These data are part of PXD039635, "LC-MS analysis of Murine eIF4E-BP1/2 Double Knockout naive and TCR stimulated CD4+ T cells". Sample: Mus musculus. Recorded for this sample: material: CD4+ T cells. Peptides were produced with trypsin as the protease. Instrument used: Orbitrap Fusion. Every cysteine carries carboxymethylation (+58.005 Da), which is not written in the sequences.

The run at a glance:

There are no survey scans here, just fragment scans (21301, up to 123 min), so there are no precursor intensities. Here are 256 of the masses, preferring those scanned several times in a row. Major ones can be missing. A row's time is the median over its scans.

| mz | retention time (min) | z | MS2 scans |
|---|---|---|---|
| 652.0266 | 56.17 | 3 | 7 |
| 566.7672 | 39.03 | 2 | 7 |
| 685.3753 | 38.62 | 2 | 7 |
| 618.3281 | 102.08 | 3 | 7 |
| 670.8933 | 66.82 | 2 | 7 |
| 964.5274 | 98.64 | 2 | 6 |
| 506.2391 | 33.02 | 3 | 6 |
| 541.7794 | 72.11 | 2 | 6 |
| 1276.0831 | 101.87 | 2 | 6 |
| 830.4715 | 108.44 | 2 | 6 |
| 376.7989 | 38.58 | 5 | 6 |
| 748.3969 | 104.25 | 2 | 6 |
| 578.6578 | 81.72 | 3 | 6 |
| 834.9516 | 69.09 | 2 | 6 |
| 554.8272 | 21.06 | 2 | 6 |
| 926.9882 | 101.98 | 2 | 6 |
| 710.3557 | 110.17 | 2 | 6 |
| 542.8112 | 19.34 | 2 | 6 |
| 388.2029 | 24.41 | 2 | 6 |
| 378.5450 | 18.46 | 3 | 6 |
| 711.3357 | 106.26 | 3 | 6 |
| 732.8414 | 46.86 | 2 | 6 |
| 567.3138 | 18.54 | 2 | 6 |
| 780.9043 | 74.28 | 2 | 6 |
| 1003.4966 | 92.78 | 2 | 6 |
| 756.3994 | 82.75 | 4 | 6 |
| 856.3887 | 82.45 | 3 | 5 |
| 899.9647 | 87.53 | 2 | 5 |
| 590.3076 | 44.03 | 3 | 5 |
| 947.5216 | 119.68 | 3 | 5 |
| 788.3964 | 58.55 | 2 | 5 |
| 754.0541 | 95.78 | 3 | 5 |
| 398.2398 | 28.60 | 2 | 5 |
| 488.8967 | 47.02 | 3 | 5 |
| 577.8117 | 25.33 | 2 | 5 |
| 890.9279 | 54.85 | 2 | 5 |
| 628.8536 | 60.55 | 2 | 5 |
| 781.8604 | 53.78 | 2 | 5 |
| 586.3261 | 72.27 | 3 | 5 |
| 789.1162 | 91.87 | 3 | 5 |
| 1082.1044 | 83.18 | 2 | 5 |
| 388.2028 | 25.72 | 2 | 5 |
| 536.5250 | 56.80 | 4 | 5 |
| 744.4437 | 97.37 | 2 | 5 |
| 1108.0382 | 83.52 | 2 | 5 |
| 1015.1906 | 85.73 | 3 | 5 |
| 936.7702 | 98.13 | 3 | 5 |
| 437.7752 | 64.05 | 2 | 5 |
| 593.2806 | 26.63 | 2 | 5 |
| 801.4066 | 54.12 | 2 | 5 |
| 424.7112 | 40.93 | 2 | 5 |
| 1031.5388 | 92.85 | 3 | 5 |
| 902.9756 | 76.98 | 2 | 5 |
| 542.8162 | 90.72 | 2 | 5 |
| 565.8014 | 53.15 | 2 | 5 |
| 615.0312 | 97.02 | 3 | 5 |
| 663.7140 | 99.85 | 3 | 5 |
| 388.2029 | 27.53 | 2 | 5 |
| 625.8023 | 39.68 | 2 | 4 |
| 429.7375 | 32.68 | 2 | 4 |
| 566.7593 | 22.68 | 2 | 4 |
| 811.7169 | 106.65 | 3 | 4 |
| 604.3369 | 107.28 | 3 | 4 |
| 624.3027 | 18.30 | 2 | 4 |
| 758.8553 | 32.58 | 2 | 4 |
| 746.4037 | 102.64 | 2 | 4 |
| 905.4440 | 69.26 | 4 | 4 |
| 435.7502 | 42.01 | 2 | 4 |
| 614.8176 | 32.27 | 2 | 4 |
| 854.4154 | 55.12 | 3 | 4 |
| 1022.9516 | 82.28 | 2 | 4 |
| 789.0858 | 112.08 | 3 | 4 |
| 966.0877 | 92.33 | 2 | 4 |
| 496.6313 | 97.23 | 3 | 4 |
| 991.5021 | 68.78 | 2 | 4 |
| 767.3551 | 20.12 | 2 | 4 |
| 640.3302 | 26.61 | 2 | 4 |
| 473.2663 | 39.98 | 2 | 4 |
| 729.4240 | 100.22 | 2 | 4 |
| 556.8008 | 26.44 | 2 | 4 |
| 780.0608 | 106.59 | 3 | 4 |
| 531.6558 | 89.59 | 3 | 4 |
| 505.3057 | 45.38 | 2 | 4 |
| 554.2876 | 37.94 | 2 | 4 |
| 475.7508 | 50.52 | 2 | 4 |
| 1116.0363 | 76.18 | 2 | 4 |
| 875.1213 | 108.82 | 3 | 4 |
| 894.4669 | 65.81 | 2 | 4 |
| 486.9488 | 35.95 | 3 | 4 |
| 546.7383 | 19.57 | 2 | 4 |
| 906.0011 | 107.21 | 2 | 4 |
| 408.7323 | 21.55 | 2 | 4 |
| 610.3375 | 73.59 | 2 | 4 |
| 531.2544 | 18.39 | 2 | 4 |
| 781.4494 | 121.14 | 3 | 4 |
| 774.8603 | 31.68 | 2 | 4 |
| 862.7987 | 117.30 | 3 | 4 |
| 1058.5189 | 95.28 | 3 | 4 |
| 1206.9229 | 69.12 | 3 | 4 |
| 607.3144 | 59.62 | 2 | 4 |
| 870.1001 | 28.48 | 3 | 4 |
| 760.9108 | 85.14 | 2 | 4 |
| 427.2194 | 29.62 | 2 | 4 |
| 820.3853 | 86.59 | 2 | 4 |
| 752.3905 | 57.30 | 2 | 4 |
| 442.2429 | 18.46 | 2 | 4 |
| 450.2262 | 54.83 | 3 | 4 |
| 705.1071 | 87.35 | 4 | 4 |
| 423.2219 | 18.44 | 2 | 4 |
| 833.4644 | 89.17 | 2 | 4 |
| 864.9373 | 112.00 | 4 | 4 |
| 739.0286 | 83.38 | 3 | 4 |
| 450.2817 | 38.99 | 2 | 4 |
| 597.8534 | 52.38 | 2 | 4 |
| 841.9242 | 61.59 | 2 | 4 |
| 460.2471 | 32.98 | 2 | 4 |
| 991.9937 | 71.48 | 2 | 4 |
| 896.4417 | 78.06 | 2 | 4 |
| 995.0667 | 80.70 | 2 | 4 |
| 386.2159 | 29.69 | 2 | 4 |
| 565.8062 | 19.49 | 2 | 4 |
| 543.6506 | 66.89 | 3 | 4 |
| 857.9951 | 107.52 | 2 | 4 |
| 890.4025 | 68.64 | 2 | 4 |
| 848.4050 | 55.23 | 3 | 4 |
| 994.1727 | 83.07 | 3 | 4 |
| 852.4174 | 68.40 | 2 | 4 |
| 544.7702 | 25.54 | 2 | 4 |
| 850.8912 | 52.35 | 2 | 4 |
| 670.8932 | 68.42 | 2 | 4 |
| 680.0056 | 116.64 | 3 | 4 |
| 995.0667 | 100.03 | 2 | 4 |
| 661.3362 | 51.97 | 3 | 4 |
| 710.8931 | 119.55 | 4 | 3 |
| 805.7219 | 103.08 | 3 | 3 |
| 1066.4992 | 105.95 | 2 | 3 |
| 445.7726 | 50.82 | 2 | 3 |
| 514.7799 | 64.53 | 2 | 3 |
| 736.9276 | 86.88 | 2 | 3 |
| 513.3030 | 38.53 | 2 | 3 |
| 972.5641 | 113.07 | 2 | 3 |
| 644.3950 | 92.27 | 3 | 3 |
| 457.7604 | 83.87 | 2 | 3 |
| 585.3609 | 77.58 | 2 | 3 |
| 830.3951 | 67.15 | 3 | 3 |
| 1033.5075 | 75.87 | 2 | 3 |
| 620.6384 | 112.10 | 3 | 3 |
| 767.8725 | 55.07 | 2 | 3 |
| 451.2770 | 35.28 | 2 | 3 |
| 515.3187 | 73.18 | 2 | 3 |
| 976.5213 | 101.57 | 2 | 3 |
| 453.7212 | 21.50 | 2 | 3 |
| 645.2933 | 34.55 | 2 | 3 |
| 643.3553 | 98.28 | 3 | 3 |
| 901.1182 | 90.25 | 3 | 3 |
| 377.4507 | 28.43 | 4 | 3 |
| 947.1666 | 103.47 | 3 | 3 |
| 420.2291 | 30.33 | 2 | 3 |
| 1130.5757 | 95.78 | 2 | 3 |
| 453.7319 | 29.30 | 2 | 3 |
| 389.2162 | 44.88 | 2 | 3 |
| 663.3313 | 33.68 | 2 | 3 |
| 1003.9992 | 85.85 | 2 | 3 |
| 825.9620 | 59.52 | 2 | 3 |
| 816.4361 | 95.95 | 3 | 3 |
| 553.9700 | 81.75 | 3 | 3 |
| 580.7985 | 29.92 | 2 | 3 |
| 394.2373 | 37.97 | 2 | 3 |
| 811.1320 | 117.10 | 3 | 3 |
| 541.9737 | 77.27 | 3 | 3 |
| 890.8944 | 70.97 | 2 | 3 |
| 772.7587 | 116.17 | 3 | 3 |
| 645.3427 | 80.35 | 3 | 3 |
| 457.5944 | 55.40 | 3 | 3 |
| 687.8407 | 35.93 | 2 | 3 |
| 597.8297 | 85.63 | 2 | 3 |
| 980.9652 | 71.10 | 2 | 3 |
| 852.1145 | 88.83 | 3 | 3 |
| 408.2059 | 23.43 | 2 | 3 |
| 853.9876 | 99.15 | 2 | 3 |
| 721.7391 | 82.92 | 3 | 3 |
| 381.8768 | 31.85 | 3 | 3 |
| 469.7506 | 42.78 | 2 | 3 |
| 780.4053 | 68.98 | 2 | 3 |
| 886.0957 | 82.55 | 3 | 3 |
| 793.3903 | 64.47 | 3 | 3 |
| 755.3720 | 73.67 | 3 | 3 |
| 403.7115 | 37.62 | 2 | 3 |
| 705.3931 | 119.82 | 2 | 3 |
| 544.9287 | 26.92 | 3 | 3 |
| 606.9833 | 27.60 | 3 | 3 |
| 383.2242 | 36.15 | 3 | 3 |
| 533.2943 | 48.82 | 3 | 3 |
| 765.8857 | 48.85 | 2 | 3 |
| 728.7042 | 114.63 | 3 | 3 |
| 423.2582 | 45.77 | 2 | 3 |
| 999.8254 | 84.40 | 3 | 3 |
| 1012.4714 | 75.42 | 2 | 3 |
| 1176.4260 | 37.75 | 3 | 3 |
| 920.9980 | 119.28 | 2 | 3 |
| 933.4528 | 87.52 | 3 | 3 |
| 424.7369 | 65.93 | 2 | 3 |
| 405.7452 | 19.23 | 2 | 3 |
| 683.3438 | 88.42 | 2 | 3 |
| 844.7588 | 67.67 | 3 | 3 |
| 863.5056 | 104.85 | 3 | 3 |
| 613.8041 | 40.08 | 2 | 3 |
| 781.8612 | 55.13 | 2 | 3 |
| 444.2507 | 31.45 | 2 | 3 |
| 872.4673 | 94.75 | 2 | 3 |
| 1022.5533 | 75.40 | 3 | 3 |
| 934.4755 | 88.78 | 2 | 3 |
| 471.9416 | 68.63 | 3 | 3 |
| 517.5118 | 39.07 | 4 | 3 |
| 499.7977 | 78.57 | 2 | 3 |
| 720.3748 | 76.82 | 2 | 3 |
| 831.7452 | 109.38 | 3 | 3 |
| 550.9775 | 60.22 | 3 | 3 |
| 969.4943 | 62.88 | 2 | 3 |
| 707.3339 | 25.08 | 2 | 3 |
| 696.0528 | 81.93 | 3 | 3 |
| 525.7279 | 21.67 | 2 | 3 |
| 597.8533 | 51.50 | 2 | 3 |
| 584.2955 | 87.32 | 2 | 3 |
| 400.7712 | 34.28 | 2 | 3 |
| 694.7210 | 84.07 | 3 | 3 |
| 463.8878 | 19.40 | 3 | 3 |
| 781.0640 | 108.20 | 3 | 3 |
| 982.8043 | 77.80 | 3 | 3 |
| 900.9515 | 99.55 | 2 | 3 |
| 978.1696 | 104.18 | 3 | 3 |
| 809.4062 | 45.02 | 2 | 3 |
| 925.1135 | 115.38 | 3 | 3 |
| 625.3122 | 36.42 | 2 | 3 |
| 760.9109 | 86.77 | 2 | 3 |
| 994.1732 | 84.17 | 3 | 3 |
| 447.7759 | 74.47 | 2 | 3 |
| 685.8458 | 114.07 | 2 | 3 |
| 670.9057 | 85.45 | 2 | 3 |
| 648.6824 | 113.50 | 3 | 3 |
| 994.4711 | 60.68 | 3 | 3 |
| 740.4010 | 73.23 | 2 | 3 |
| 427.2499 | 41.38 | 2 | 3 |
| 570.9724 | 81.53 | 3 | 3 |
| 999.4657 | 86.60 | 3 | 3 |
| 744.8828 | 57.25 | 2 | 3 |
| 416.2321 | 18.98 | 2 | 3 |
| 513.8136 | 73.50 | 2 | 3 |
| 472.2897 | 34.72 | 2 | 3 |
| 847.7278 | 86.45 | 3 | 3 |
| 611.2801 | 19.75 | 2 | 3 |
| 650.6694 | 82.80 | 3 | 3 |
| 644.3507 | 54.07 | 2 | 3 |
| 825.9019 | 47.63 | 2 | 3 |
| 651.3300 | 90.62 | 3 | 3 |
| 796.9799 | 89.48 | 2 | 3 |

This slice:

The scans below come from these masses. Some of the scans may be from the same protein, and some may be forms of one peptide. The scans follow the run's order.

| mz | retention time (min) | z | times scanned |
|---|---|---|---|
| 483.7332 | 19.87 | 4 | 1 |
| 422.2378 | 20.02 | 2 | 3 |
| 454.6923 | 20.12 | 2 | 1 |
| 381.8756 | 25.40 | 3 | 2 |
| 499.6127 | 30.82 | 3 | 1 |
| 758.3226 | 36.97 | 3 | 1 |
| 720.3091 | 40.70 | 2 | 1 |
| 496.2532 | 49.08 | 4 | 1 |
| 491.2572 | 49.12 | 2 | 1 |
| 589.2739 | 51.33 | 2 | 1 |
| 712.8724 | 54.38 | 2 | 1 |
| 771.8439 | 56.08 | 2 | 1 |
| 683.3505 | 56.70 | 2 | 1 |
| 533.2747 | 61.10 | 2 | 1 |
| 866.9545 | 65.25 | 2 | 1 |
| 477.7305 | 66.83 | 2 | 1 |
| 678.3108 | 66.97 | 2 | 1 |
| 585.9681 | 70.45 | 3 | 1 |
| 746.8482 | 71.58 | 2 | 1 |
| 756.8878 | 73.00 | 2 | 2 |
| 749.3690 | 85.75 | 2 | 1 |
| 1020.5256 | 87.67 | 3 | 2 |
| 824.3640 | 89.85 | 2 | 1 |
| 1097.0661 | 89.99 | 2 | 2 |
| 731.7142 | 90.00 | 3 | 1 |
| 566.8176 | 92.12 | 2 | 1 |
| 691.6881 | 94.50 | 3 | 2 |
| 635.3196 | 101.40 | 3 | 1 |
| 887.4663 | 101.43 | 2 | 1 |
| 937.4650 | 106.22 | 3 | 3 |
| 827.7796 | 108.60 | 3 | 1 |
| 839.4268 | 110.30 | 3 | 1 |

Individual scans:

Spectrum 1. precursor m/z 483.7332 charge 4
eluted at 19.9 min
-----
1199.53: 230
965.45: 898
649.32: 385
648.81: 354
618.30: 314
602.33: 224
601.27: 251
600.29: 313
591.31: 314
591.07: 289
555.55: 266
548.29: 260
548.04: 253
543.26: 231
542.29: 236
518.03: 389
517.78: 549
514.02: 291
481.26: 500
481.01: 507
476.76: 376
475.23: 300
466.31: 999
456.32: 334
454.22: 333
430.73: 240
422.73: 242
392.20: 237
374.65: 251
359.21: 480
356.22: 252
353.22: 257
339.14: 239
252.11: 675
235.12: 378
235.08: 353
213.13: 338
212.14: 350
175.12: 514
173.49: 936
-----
Proposed peptide: NHSPLSPPHPNHEEPSR
Confidence: 90%
Annotated peaks:
y1+ 175.12
b2-NH3+ 235.08
b2+ 252.11
b3+ 339.14
y3+ 359.21
b9-H2O++ 475.23
y10++ 600.29
b6-H2O+ 618.30
y11++ 648.81
b12-H2O++ 649.32
y8+ 965.45

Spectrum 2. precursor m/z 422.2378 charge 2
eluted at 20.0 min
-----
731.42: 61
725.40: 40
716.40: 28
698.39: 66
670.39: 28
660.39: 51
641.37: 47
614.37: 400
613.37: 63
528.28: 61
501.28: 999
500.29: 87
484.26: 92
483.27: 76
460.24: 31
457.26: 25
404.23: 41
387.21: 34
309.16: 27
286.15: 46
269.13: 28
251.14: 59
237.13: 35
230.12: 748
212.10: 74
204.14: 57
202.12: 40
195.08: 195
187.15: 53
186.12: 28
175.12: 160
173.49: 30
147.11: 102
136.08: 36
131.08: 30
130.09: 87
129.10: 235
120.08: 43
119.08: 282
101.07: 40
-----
Proposed peptide: TQIPTQR
Confidence: 99%
Annotated peaks:
imm Q 101.07
y1+ 175.12
a2+ 202.12
b2-H2O+ 212.10
b2+ 230.12
y4++ 251.14
y2-NH3+ 286.15
y3-NH3+ 387.21
y3+ 404.23
y4-H2O+ 483.27
y4-NH3+ 484.26
y4+ 501.28
y5+ 614.37
y6-NH3+ 725.40

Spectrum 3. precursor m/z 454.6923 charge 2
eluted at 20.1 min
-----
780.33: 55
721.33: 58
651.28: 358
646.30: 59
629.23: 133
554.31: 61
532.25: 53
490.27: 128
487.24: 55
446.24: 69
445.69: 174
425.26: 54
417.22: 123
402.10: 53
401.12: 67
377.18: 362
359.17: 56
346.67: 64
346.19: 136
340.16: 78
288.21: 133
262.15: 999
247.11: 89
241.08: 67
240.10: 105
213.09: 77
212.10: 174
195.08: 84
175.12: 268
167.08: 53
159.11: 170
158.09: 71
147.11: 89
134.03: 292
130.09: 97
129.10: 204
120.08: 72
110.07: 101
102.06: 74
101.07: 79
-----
Proposed peptide: QECLDSR
Confidence: 99%
Annotated peaks:
a1+ 101.07
imm E 102.06
y1-NH3+ 158.09
y1+ 175.12
b2-H2O+ 240.10
b2-NH3+ 241.08
y2+ 262.15
y3-H2O+ 359.17
y3+ 377.18
b3-H2O+ 401.12
b3-NH3+ 402.10
prec-H2O++ 445.69
y4+ 490.27
b5-H2O+ 629.23
y5+ 651.28
y6+ 780.33
Looks chimeric with: TTHFVEGGDAGNR [z=3] - b3+ 340.16, y3+ 346.19, y4+ 417.22, b4+ 487.24

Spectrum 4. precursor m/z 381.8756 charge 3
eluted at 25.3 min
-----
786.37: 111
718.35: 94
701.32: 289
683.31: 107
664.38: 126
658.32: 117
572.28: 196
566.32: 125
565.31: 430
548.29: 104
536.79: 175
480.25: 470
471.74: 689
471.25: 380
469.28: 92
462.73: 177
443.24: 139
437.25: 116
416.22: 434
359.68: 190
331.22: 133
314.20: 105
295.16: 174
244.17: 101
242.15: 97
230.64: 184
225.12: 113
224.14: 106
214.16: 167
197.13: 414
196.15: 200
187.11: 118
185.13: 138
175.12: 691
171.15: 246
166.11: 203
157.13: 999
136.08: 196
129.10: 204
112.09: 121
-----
Proposed peptide: ALQLEEERR
Confidence: 99%
Annotated peaks:
imm R-NH3 112.09
a2+ 157.13
y2++ 166.11
y1+ 175.12
b2+ 185.13
internal LQ-CO 214.16
y3++ 230.64
internal LQ 242.15
y4++ 295.16
y2-NH3+ 314.20
y2+ 331.22
y5++ 359.68
y6++ 416.22
y3-NH3+ 443.24
y7-H2O++ 471.25
y7-NH3++ 471.74
y7++ 480.25
y8++ 536.79
y4-NH3+ 572.28
y5-NH3+ 701.32
y5+ 718.35

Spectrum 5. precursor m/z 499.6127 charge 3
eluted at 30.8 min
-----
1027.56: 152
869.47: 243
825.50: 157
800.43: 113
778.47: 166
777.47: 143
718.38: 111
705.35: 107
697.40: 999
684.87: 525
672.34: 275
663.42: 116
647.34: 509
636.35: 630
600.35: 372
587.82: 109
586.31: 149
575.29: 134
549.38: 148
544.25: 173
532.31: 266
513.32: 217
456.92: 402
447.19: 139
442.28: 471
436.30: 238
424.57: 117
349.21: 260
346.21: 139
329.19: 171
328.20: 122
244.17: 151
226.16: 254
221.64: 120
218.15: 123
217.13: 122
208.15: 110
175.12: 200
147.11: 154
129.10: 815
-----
Proposed peptide: KPPFSDKPSAPLGR
Confidence: 99%
Annotated peaks:
y1+ 175.12
b2-H2O+ 208.15
y4++ 221.64
b2+ 226.16
y3-NH3+ 328.20
y7++ 349.21
y12+++ 424.57
y4+ 442.28
internal PFSD 447.19
y13+++ 456.92
y5+ 513.32
internal PPFSD 544.25
internal PFSDK 575.29
y11++ 587.82
y6+ 600.35
y12++ 636.35
b6+ 672.34
y13++ 684.87
y7+ 697.40
b7+ 800.43
y8+ 825.50
y10+ 1027.56

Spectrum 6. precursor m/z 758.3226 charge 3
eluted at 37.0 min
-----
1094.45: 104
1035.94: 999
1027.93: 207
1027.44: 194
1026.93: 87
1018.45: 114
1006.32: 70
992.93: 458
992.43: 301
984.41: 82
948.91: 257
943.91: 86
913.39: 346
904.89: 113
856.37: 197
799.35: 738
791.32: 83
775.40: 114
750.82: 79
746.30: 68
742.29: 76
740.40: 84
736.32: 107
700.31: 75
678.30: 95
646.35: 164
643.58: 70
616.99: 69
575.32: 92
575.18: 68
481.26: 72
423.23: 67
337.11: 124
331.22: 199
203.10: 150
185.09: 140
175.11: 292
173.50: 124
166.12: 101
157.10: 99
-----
Proposed peptide: TTSSANNPNLMYQDECDRR
Confidence: 90%
Annotated peaks:
y2++ 166.12
a2+ 175.11
b2-H2O+ 185.09
b2+ 203.10
y2+ 331.22
y11++ 750.82
y12++ 799.35
y13++ 856.37
y14-NH3++ 904.89
y14++ 913.39
y15++ 948.91
y16++ 992.43
y16++ 13C 992.93
y17-H2O++ 1026.93
y17-H2O++ 13C 1027.44
y17++ 1035.94

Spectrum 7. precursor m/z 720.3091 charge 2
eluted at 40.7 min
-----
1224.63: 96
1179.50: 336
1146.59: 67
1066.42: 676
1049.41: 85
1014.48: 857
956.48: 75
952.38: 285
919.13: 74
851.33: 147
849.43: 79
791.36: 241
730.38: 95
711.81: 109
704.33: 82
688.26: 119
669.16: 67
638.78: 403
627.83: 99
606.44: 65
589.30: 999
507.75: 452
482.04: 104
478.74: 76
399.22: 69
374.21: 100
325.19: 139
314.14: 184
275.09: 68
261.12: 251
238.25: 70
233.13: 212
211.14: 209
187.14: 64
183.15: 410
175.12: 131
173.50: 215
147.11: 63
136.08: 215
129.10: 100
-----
Proposed peptide: YPLNCSDPTSER
Confidence: 99%
Annotated peaks:
imm Y 136.08
y1+ 175.12
internal PL-CO 183.15
internal PL 211.14
a2+ 233.13
b2+ 261.12
internal DPT 314.14
internal PLN 325.19
b3+ 374.21
y5+ 589.30
y11++ 638.78
internal PLNCSD 688.26
y6+ 704.33
prec-NH3++ 711.81
y7+ 791.36
b7+ 851.33
y8+ 952.38
y9+ 1066.42
y10+ 1179.50

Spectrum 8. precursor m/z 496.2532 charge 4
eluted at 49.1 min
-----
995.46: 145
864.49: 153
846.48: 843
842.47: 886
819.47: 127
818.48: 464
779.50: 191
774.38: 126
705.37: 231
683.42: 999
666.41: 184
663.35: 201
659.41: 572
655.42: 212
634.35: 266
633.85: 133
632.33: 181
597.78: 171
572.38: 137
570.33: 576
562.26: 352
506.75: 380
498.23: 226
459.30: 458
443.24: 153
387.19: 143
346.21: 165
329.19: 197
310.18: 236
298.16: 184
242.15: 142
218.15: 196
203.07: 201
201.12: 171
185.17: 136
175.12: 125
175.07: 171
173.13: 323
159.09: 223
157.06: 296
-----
Proposed peptide: WYHGHISGGQAESLLQAK
Confidence: 90%
Annotated peaks:
imm W 159.09
y2-NH3+ 201.12
y2+ 218.15
y3-NH3+ 329.19
y3+ 346.21
y4+ 459.30
b9++ 498.23
b10++ 562.26
y5+ 572.38
b11++ 597.78
y6+ 659.41
y8-NH3+ 842.47
b9+ 995.46

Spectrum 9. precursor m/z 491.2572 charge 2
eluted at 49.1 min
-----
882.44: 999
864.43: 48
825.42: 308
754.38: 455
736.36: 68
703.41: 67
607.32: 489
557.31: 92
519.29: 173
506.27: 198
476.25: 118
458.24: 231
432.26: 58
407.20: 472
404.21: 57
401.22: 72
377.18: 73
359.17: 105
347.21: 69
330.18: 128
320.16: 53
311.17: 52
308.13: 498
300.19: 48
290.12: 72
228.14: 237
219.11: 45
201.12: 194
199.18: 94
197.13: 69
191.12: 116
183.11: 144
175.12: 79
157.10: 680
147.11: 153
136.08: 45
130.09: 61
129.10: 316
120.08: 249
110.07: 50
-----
Proposed peptide: VGAFTVVCK
Confidence: 99%
Annotated peaks:
imm F 120.08
a2+ 129.10
y1-NH3+ 130.09
y1+ 147.11
b2+ 157.10
internal TV-H2O 183.11
internal AF-CO 191.12
internal TV 201.12
internal AF 219.11
b3+ 228.14
y2-H2O+ 290.12
internal TVV 300.19
y2+ 308.13
internal AFT 320.16
internal GAFT 377.18
y7-H2O++ 404.21
y3+ 407.20
b5-H2O+ 458.24
b5+ 476.25
y4+ 506.27
b6-H2O+ 557.31
y5+ 607.32
y6+ 754.38
y7+ 825.42
y8-H2O+ 864.43
y8+ 882.44

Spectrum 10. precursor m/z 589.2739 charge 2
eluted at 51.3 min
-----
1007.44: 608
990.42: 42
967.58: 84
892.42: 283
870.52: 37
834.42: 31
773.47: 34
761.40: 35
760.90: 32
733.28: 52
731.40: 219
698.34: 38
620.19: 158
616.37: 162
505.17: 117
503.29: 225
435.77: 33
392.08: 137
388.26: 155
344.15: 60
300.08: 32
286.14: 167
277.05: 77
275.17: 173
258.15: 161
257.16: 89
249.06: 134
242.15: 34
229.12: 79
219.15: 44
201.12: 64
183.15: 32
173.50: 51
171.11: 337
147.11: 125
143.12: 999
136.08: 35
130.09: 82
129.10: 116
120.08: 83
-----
Proposed peptide: GLDCDIDIQK
Confidence: 99%
Annotated peaks:
y1-H2O+ 129.10
y1-NH3+ 130.09
a2+ 143.12
y1+ 147.11
b2+ 171.11
internal LD-CO 201.12
internal LD 229.12
internal IQ 242.15
internal DC-CO 249.06
y2-H2O+ 257.16
a3+ 258.15
y2+ 275.17
internal DC 277.05
b3+ 286.14
internal DID 344.15
y3+ 388.26
internal DCD 392.08
y4+ 503.29
internal LDCD 505.17
y5+ 616.37
y6+ 731.40
y7+ 892.42
y8-NH3+ 990.42
y8+ 1007.44

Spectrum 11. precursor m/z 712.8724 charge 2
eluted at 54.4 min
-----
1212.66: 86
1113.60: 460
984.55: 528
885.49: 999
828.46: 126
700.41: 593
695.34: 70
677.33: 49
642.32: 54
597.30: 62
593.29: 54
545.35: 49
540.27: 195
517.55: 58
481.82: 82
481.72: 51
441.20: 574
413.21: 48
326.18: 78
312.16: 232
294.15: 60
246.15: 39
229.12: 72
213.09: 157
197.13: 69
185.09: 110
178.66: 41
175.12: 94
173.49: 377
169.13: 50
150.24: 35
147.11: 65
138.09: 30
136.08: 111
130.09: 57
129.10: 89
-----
Proposed peptide: DPVEVGQPSEVLR
Confidence: 99%
Annotated peaks:
internal PV-CO 169.13
y1+ 175.12
a2+ 185.09
internal PV 197.13
b2+ 213.09
internal VE 229.12
b3-H2O+ 294.15
b3+ 312.16
internal PVE 326.18
a4+ 413.21
b4+ 441.20
b5+ 540.27
b6+ 597.30
y6+ 700.41
y7+ 828.46
y8+ 885.49
y9+ 984.55
y10+ 1113.60
y11+ 1212.66

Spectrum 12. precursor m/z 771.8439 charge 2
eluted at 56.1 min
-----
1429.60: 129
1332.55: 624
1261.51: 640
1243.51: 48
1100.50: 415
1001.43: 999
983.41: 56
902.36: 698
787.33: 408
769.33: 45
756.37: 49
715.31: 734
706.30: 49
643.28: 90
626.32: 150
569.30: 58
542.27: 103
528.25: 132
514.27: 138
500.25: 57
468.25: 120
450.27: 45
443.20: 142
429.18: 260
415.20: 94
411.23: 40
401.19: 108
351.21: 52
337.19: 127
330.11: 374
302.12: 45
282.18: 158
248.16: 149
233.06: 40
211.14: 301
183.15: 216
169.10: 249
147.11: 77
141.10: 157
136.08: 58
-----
Proposed peptide: LPACVVDCGTGYTK
Confidence: 99%
Annotated peaks:
imm Y 136.08
internal PA-CO 141.10
y1+ 147.11
internal PA 169.10
a2+ 183.15
b2+ 211.14
internal AC 233.06
y2+ 248.16
b3+ 282.18
internal PAC 330.11
y3+ 411.23
a4+ 415.20
internal PACV 429.18
b4+ 443.20
y4+ 468.25
a5+ 514.27
internal PACVV 528.25
b5+ 542.27
y5+ 569.30
y6+ 626.32
internal PACVVD 643.28
y13-H2O++ 706.30
y13++ 715.31
b7+ 756.37
y7+ 787.33
y8+ 902.36
y9-H2O+ 983.41
y9+ 1001.43
y10+ 1100.50
y11-H2O+ 1243.51
y11+ 1261.51
y12+ 1332.55
y13+ 1429.60

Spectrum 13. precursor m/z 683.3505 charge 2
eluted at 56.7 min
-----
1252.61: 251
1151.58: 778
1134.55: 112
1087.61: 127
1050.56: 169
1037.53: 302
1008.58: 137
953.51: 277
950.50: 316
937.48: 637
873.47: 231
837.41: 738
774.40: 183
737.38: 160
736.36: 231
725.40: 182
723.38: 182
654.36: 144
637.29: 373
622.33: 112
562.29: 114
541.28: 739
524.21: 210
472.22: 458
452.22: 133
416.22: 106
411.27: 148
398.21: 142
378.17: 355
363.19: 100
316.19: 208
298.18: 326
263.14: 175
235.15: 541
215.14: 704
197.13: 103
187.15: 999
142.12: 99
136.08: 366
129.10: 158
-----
Proposed peptide: ITNSLTVLCSEK
Confidence: 99%
Annotated peaks:
y1-H2O+ 129.10
a2+ 187.15
b2-H2O+ 197.13
b2+ 215.14
y3+ 363.19
b4-H2O+ 398.21
b4+ 416.22
y4+ 524.21
y5+ 637.29
y6+ 736.36
y7+ 837.41
y8+ 950.50
y9+ 1037.53
y10-NH3+ 1134.55
y10+ 1151.58
y11+ 1252.61

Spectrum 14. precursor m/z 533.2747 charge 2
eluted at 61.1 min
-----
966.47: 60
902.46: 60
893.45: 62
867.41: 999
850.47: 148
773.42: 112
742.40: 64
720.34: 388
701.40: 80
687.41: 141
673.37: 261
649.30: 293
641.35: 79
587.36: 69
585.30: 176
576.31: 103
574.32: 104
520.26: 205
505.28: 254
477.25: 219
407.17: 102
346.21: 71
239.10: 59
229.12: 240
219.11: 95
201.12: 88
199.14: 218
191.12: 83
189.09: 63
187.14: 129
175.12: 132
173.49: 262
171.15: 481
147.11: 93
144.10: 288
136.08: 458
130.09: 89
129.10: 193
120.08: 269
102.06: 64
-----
Proposed peptide: VVFAELACR
Confidence: 99%
Annotated peaks:
imm E 102.06
imm F 120.08
a2+ 171.15
y1+ 175.12
internal FA-CO 191.12
b2+ 199.14
internal FA 219.11
b3+ 346.21
y3+ 407.17
y4+ 520.26
y5+ 649.30
y6+ 720.34
y7+ 867.41
y8+ 966.47

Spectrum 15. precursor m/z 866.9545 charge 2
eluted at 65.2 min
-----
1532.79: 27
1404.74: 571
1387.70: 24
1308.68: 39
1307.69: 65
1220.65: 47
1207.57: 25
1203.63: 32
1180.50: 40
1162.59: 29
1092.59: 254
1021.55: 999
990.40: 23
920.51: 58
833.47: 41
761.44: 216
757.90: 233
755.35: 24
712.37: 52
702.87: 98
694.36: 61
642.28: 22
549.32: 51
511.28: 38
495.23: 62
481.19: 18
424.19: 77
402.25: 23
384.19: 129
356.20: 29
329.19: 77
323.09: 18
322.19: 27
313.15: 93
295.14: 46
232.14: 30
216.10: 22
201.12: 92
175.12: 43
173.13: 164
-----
Proposed peptide: TVQPSQAPYPTQLFR
Confidence: 99%
Annotated peaks:
a2+ 173.13
y1+ 175.12
b2+ 201.12
internal SQ 216.10
internal QPS-H2O 295.14
internal QPS 313.15
y2+ 322.19
b3+ 329.19
internal PSQA 384.19
y8++ 511.28
b7-H2O+ 694.36
y12++ 702.87
b7+ 712.37
y13-H2O++ 757.90
y6+ 761.44
y8+ 1021.55
y9+ 1092.59
y10-NH3+ 1203.63
y10+ 1220.65
y11+ 1307.69
y12-NH3+ 1387.70
y12+ 1404.74
y13+ 1532.79

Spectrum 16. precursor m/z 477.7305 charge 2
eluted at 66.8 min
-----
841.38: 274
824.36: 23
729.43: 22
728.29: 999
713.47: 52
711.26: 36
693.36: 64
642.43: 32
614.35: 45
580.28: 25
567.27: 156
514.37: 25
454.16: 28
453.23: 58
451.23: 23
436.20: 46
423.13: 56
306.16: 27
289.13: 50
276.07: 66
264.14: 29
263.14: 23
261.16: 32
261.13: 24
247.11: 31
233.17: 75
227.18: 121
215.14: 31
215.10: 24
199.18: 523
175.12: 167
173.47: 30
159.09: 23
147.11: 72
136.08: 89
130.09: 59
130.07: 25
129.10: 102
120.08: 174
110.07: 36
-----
Proposed peptide: LLCNFMR
Confidence: 99%
Annotated peaks:
imm F 120.08
y1+ 175.12
a2+ 199.18
b2+ 227.18
internal CN 276.07
y2-NH3+ 289.13
y2+ 306.16
internal CNF 423.13
y3-NH3+ 436.20
y3+ 453.23
y4+ 567.27
y5-NH3+ 711.26
y5+ 728.29
y6+ 841.38

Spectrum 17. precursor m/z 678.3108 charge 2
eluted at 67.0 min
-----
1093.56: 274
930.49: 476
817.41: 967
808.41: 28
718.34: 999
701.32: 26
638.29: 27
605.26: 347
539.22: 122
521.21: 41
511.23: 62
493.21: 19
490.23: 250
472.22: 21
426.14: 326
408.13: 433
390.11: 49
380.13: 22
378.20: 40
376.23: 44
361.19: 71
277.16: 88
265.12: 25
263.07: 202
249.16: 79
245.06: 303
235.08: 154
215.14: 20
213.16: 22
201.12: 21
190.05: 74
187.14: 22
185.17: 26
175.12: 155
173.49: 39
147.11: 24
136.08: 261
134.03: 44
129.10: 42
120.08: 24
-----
Proposed peptide: CTYLVLDEADR
Confidence: 99%
Annotated peaks:
a1+ 134.03
imm Y 136.08
y1+ 175.12
internal LV-CO 185.17
internal LV 213.16
a2+ 235.08
b2-H2O+ 245.06
internal YL-CO 249.16
b2+ 263.07
internal TY 265.12
internal YL 277.16
y3+ 361.19
internal YLV 376.23
internal TYL 378.20
b3-H2O+ 408.13
b3+ 426.14
y4-H2O+ 472.22
y4+ 490.23
a4+ 511.23
b4-H2O+ 521.21
b4+ 539.22
y5+ 605.26
b5+ 638.29
y6-NH3+ 701.32
y6+ 718.34
y7+ 817.41
y8+ 930.49
y9+ 1093.56

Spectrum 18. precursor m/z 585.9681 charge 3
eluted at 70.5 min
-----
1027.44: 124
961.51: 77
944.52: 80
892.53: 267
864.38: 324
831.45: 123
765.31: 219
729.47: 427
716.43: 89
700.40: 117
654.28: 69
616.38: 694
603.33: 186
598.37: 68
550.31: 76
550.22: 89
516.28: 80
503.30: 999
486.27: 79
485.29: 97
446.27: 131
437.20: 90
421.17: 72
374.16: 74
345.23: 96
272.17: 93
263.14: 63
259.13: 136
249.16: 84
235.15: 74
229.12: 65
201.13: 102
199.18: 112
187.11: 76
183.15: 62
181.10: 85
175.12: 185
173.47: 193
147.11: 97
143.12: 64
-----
Proposed peptide: YQEESQVYLLGTGLR
Confidence: 99%
Annotated peaks:
y1+ 175.12
internal VY-CO 235.15
internal VY 263.14
y3+ 345.23
b3+ 421.17
y4+ 446.27
y5-H2O+ 485.29
y5-NH3+ 486.27
y5+ 503.30
b4+ 550.22
y6-H2O+ 598.37
y6+ 616.38
y7+ 729.47
b6+ 765.31
b7+ 864.38
y8+ 892.53
b8+ 1027.44

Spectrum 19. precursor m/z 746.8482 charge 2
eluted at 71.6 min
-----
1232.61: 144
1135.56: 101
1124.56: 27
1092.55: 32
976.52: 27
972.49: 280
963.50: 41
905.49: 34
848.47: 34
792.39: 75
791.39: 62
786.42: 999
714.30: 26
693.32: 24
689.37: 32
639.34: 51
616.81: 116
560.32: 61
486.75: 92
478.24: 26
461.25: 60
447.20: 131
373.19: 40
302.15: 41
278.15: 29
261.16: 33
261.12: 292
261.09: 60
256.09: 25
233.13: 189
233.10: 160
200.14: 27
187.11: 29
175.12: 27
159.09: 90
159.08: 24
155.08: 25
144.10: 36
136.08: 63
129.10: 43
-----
Proposed peptide: CVPYWPEVGTQR
Confidence: 99%
Annotated peaks:
imm Y 136.08
internal GT 159.08
imm W 159.09
y1+ 175.12
a2+ 233.10
internal PY-CO 233.13
b2+ 261.09
internal PY 261.12
internal PYW 447.20
y4+ 461.25
y8++ 486.75
y5+ 560.32
y10++ 616.81
y7+ 786.42
y8+ 972.49
y9+ 1135.56
y10+ 1232.61

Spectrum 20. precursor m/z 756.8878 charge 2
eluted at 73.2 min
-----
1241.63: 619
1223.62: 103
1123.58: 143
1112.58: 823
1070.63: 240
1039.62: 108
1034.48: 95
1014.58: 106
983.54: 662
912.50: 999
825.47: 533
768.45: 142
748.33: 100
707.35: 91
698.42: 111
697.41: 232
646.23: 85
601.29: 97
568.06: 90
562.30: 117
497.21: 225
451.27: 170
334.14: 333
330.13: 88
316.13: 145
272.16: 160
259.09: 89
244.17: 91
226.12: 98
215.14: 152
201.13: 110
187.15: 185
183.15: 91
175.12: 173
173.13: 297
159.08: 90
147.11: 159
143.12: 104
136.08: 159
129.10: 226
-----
Proposed peptide: TGIEEASGAFVYLR
Confidence: 99%
Annotated peaks:
imm Y 136.08
b2+ 159.08
y1+ 175.12
a3+ 244.17
b3+ 272.16
internal EEA 330.13
y3+ 451.27
b6+ 601.29
y5+ 697.41
y6+ 768.45
y7+ 825.47
y8+ 912.50
y9+ 983.54
y10+ 1112.58
y11-H2O+ 1223.62
y11+ 1241.63

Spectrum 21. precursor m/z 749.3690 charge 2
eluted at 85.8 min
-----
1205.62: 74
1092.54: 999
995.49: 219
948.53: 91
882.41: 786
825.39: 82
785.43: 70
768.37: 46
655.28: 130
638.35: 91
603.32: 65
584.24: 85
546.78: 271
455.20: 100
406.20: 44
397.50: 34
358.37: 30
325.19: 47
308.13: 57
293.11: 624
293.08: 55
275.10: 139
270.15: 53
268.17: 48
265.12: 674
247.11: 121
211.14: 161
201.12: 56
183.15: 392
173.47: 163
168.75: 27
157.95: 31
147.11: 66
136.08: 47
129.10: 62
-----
Proposed peptide: EYLPIGGLAEFCK
Confidence: 99%
Annotated peaks:
y1-H2O+ 129.10
imm Y 136.08
y1+ 147.11
internal LP-CO 183.15
internal LP 211.14
a2+ 265.12
internal PIG 268.17
b2-H2O+ 275.10
b2+ 293.11
y2+ 308.13
b3+ 406.20
y3+ 455.20
y10++ 546.78
y4+ 584.24
y11++ 603.32
y5+ 655.28
y6+ 768.37
y7+ 825.39
y8+ 882.41
y9+ 995.49
y10+ 1092.54
y11+ 1205.62

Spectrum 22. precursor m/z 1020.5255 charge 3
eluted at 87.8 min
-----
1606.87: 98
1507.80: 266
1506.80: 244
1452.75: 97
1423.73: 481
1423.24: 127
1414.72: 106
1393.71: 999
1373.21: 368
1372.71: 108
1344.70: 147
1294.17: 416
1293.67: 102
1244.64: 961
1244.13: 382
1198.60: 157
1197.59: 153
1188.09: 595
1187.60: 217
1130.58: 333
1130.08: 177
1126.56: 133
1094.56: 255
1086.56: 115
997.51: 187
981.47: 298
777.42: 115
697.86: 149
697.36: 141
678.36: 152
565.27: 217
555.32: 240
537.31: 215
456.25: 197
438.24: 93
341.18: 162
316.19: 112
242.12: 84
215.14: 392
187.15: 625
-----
Proposed peptide: TLTGTVIDSGDGVTHVIPVAEGYVIGSCIK
Confidence: 99%
Annotated peaks:
a2+ 187.15
b2+ 215.14
b3+ 316.19
b5-H2O+ 456.25
b6-H2O+ 555.32
y5+ 565.27
y6+ 678.36
y13++ 697.36
y13++ 13C 697.86
y7+ 777.42
y9+ 997.51
y21++ 1086.56
y10+ 1126.56
y22++ 1130.08
y22++ 13C 1130.58
y23++ 1187.60
y23++ 13C 1188.09
y11+ 1197.59
b13-H2O+ 1198.60
y24++ 1244.13
y24++ 13C 1244.64
y25++ 1293.67
y27++ 1372.71
y13+ 1393.71
y28-NH3++ 1414.72
y28++ 1423.24
y14+ 1506.80
y14+ 13C 1507.80

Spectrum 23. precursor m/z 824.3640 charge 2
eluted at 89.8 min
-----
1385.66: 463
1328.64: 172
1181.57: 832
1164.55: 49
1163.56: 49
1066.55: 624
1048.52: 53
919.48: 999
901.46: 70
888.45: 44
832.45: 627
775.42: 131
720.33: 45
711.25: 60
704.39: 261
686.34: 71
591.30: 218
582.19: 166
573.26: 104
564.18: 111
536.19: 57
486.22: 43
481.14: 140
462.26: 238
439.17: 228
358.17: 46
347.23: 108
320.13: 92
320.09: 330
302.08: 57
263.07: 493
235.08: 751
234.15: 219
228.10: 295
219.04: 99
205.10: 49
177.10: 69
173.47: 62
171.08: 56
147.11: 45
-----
Proposed peptide: TCGFDFSGALEDISK
Confidence: 99%
Annotated peaks:
y1+ 147.11
internal GF-CO 177.10
internal GF 205.10
internal CG 219.04
y2+ 234.15
a2+ 235.08
b2+ 263.07
b3-H2O+ 302.08
b3+ 320.09
internal GFD 320.13
y3+ 347.23
internal LED 358.17
y4+ 462.26
internal CGFD 481.14
b5-H2O+ 564.18
b5+ 582.19
y5+ 591.30
y6+ 704.39
b6-H2O+ 711.25
y7+ 775.42
y8+ 832.45
y9-H2O+ 901.46
y9+ 919.48
y10+ 1066.55
y11-H2O+ 1163.56
y11-NH3+ 1164.55
y11+ 1181.57
y12+ 1328.64
y13+ 1385.66

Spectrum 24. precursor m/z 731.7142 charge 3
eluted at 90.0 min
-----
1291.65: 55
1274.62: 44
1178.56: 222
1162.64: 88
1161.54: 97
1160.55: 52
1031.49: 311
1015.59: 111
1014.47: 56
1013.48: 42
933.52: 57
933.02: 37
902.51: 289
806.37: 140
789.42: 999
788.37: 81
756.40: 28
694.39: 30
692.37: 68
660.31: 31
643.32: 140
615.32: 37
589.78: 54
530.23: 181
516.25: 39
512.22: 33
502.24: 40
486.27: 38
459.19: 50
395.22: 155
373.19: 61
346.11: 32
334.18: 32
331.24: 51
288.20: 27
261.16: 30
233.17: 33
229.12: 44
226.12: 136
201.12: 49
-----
Proposed peptide: LGYAGNTEPQFIIPSCIAIK
Confidence: 90%
Annotated peaks:
internal PQ 226.12
internal FI-CO 233.17
internal FI 261.16
y3+ 331.24
b3+ 334.18
internal PSC 346.11
internal PQF 373.19
y7++ 395.22
internal IPSC 459.19
internal PQFI 486.27
internal PSCIA 530.23
internal PSCIAI 643.32
b7-NH3+ 660.31
y6+ 692.37
y12++ 694.39
b8-H2O+ 788.37
y7+ 789.42
b8+ 806.37
y8+ 902.51
b10-H2O+ 1013.48
b10-NH3+ 1014.47
y9+ 1015.59
b10+ 1031.49
b11-H2O+ 1160.55
b11-NH3+ 1161.54
b11+ 1178.56
b12-NH3+ 1274.62
b12+ 1291.65

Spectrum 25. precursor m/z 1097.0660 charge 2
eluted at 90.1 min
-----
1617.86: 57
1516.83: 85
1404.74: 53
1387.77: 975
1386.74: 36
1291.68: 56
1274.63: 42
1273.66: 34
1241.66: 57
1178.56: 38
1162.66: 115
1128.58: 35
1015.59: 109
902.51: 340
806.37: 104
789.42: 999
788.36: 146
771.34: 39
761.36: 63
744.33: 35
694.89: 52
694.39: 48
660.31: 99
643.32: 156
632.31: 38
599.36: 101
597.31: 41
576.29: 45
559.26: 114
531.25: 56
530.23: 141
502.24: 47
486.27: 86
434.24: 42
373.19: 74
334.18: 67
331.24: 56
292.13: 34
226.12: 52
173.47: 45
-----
The same neutral mass as scan 24, in a different charge state and at about the same time. Shared peaks include scan 24's b3+, b8+, b11+, y3+, y7+, y8+, y9+ and y12++.
Proposed peptide: LGYAGNTEPQFIIPSCIAIK
Confidence: 90%
Annotated peaks:
internal PQ 226.12
internal GYA 292.13
y3+ 331.24
b3+ 334.18
internal PQF 373.19
internal PQFI 486.27
internal PSCIA 530.23
b6-NH3+ 559.26
b6+ 576.29
internal PQFII 599.36
internal PSCIAI 643.32
b7-NH3+ 660.31
y12++ 694.39
y12++ 13C 694.89
b8-H2O+ 788.36
y7+ 789.42
b8+ 806.37
y8+ 902.51
y9+ 1015.59
y10+ 1162.66
b11+ 1178.56
b12-NH3+ 1274.63
y12+ 1387.77
b13+ 1404.74
y13+ 1516.83
y14+ 1617.86

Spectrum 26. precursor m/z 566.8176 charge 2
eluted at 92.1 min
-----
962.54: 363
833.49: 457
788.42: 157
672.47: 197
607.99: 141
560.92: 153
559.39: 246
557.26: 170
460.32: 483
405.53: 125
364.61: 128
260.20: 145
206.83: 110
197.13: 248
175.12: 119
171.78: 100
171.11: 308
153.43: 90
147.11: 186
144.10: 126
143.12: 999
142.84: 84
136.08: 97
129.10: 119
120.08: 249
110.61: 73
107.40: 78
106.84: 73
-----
Proposed peptide: GLECLVSILK
Confidence: 99%
Annotated peaks:
y1-H2O+ 129.10
a2+ 143.12
y1+ 147.11
b2+ 171.11
y2+ 260.20
y4+ 460.32
y5+ 559.39
y6+ 672.47
y7+ 833.49
y8+ 962.54

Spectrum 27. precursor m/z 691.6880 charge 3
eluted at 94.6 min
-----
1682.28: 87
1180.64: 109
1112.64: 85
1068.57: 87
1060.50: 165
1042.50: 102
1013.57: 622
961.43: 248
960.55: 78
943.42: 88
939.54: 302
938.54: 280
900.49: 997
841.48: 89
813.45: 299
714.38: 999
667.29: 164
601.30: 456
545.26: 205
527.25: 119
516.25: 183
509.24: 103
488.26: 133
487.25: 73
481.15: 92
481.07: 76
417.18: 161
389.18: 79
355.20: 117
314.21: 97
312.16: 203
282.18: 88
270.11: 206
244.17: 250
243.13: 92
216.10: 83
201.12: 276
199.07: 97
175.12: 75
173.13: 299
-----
Proposed peptide: ESLSQPGDFVLSVLNDQPK
Confidence: 99%
Annotated peaks:
internal SL-CO 173.13
b2-H2O+ 199.07
internal SL 201.12
internal SQ 216.10
y2+ 244.17
internal PGD 270.11
b3-H2O+ 312.16
y3-NH3+ 355.20
internal PGDF 417.18
y4+ 487.25
internal PGDFV 516.25
b5-H2O+ 527.25
b5+ 545.26
y5+ 601.30
y6+ 714.38
y7+ 813.45
y8+ 900.49
b9-H2O+ 943.42
b9+ 961.43
y9+ 1013.57
b10-H2O+ 1042.50
b10+ 1060.50
y10+ 1112.64

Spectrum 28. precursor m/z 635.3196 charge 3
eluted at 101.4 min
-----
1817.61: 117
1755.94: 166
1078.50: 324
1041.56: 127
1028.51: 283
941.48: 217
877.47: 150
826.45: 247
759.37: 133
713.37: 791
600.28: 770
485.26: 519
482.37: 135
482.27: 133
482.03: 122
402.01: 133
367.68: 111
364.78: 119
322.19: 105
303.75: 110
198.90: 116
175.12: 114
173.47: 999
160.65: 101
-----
Proposed peptide: GKEDFLSVSDIIDYFR
Confidence: 99%
Annotated peaks:
y1+ 175.12
y2+ 322.19
y3+ 485.26
y4+ 600.28
y5+ 713.37
b7-H2O+ 759.37
y6+ 826.45
y7+ 941.48
y8+ 1028.51
b10+ 1078.50

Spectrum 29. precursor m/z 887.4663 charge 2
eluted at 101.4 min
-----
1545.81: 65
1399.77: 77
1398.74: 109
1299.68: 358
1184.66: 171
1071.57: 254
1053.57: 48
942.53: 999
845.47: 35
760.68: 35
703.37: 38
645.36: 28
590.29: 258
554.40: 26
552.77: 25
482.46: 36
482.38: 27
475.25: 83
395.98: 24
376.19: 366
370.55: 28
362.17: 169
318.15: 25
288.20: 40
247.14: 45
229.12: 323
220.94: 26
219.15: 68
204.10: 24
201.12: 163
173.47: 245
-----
Proposed peptide: no confident match

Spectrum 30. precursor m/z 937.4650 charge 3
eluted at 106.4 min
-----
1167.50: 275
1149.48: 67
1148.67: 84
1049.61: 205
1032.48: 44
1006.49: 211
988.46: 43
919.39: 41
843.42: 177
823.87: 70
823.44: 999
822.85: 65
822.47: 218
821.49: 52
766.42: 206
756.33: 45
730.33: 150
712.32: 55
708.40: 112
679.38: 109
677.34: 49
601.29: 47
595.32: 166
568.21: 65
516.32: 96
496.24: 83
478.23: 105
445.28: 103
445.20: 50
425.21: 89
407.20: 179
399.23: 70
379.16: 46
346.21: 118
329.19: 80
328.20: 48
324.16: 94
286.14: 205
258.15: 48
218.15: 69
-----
Proposed peptide: DGILSDEIYCPPETAVLLGSYAVQAK
Confidence: 99%
Annotated peaks:
y2+ 218.15
a3+ 258.15
b3+ 286.14
internal PPE 324.16
y3-H2O+ 328.20
y3-NH3+ 329.19
y3+ 346.21
internal GSYA 379.16
b4+ 399.23
internal PPET 425.21
internal LSDE 445.20
y4+ 445.28
internal PPETA 496.24
y5+ 516.32
internal PPETAV 595.32
b6+ 601.29
y6+ 679.38
b7-H2O+ 712.32
b7+ 730.33
y7+ 766.42
y16++ 822.47
y8+ 823.44
b8+ 843.42
b9-H2O+ 988.46
b9+ 1006.49
y10+ 1049.61
y11+ 1148.67
b10-H2O+ 1149.48
b10+ 1167.50

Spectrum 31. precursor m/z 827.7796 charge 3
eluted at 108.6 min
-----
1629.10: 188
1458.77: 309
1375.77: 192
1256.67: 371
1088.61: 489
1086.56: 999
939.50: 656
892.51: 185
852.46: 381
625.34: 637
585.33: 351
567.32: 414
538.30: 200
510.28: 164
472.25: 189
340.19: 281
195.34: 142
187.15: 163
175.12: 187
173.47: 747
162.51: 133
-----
Proposed peptide: LTEAGIPLEVTTGIFSNISSIYR
Confidence: 90%
Annotated peaks:
y1+ 175.12
a2+ 187.15
internal PLE 340.19
b5+ 472.25
y4+ 538.30
b6-H2O+ 567.32
b6+ 585.33
y5+ 625.34
y7+ 852.46
y8+ 939.50
y9+ 1086.56
y11+ 1256.67
y13+ 1458.77

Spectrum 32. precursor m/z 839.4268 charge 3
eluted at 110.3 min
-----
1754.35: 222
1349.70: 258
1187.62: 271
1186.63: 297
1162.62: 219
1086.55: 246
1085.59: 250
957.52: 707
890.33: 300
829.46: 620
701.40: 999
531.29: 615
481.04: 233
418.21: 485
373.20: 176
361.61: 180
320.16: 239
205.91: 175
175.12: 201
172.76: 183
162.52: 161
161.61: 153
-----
Proposed peptide: FATLTELVEYYTQQQGILQDR
Confidence: 90%
Annotated peaks:
y1+ 175.12
b3+ 320.16
y3+ 418.21
y4+ 531.29
y6+ 701.40
y7+ 829.46
y8+ 957.52
y10+ 1186.63
y11+ 1349.70

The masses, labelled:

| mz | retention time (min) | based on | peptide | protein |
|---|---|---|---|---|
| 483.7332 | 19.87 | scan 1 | NHSPLSPPHPNHEEPSR | Lcp2 |
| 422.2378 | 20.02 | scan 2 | TQIPTQR | Psma1 |
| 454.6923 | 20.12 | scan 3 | QECLDSR | Psma1 |
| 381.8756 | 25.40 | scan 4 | ALQLEEERR | Ezr |
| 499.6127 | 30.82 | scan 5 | KPPFSDKPSAPLGR | Lcp2 |
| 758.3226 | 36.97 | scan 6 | TTSSANNPNLMYQDECDRR | Ddx17 |
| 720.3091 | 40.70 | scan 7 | YPLNCSDPTSER | Ptpn6 |
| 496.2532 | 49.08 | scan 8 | WYHGHISGGQAESLLQAK | Ptpn6 |
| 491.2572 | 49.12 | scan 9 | VGAFTVVCK | Got2 |
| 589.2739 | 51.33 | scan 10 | GLDCDIDIQK | Ptpn6 |
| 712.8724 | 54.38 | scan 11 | DPVEVGQPSEVLR | Elf1 |
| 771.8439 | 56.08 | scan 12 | LPACVVDCGTGYTK | Actr3 |
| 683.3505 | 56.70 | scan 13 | ITNSLTVLCSEK | Eif3j1 (or a close relative) |
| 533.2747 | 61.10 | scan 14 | VVFAELACR | Abcf1 |
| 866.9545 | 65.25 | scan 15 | TVQPSQAPYPTQLFR | Elf1 |
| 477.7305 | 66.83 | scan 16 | LLCNFMR | Psma1 |
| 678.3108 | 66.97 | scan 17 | CTYLVLDEADR | Ddx17 |
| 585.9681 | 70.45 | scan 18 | YQEESQVYLLGTGLR | Lcp2 |
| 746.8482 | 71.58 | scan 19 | CVPYWPEVGTQR | Ptpn6 |
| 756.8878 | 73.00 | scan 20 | TGIEEASGAFVYLR | Ptpn6 |
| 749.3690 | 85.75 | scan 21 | EYLPIGGLAEFCK | Got2 |
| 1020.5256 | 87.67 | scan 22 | TLTGTVIDSGDGVTHVIPVAEGYVIGSCIK | Actr3 |
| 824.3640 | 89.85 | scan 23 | TCGFDFSGALEDISK | Got2 |
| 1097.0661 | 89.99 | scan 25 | LGYAGNTEPQFIIPSCIAIK | Actr3 |
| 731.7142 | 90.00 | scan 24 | LGYAGNTEPQFIIPSCIAIK | Actr3 |
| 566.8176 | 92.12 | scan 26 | GLECLVSILK | Arfgef2 (or a close relative) |
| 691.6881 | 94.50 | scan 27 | ESLSQPGDFVLSVLNDQPK | Ptpn6 |
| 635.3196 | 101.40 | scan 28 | GKEDFLSVSDIIDYFR | Lcp2 |
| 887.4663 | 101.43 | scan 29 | not assigned | - |
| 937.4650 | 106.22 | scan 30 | DGILSDEIYCPPETAVLLGSYAVQAK | Ezr |
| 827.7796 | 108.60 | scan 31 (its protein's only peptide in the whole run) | LTEAGIPLEVTTGIFSNISSIYR | Fgd3 (rests on one peptide) |
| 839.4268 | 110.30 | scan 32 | FATLTELVEYYTQQQGILQDR | Ptpn6 |

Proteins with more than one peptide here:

- Scans 1, 5, 18 and 28: 4 peptides of Lymphocyte cytosolic protein 2 (Lcp2, Q60787). These scans cover residues 205-221, 260-273 and 476-506 of its 533 residues.
- Scans 2, 3 and 16: 3 peptides of Proteasome subunit alpha type-1 (Psma1, Q9R1P4). These scans cover residues 83-96 and 116-122 of its 263 residues.
- Scans 4 and 30: 2 peptides of Ezrin (Ezr, P26040). These scans cover residues 108-133 and 372-380 of its 586 residues.
- Scans 6 and 17: 2 peptides of Probable ATP-dependent RNA helicase DDX17 (Ddx17, Q501J6). These scans cover residues 240-250 and 490-508 of its 650 residues.
- Scans 7, 8, 10, 19, 20, 27 and 32: 7 peptides of Tyrosine-protein phosphatase non-receptor type 6 (Ptpn6, P29351). These scans cover residues 69-89, 98-127, 137-155, 197-210, 361-372 and 477-486 of its 595 residues.
- Scans 9, 21 and 23: 3 peptides of Aspartate aminotransferase, mitochondrial (Got2, P05202). These scans cover residues 95-107, 186-200 and 288-296 of its 430 residues.
- Scans 11 and 15: 2 peptides of ETS-related transcription factor Elf-1 (Elf1, Q60775). These scans cover residues 357-384 of its 612 residues.
- Scans 12, 22, 24 and 25: 3 peptides of Actin-related protein 3 (Actr3, Q99JY9). These scans cover residues 5-38 and 162-191 of its 418 residues.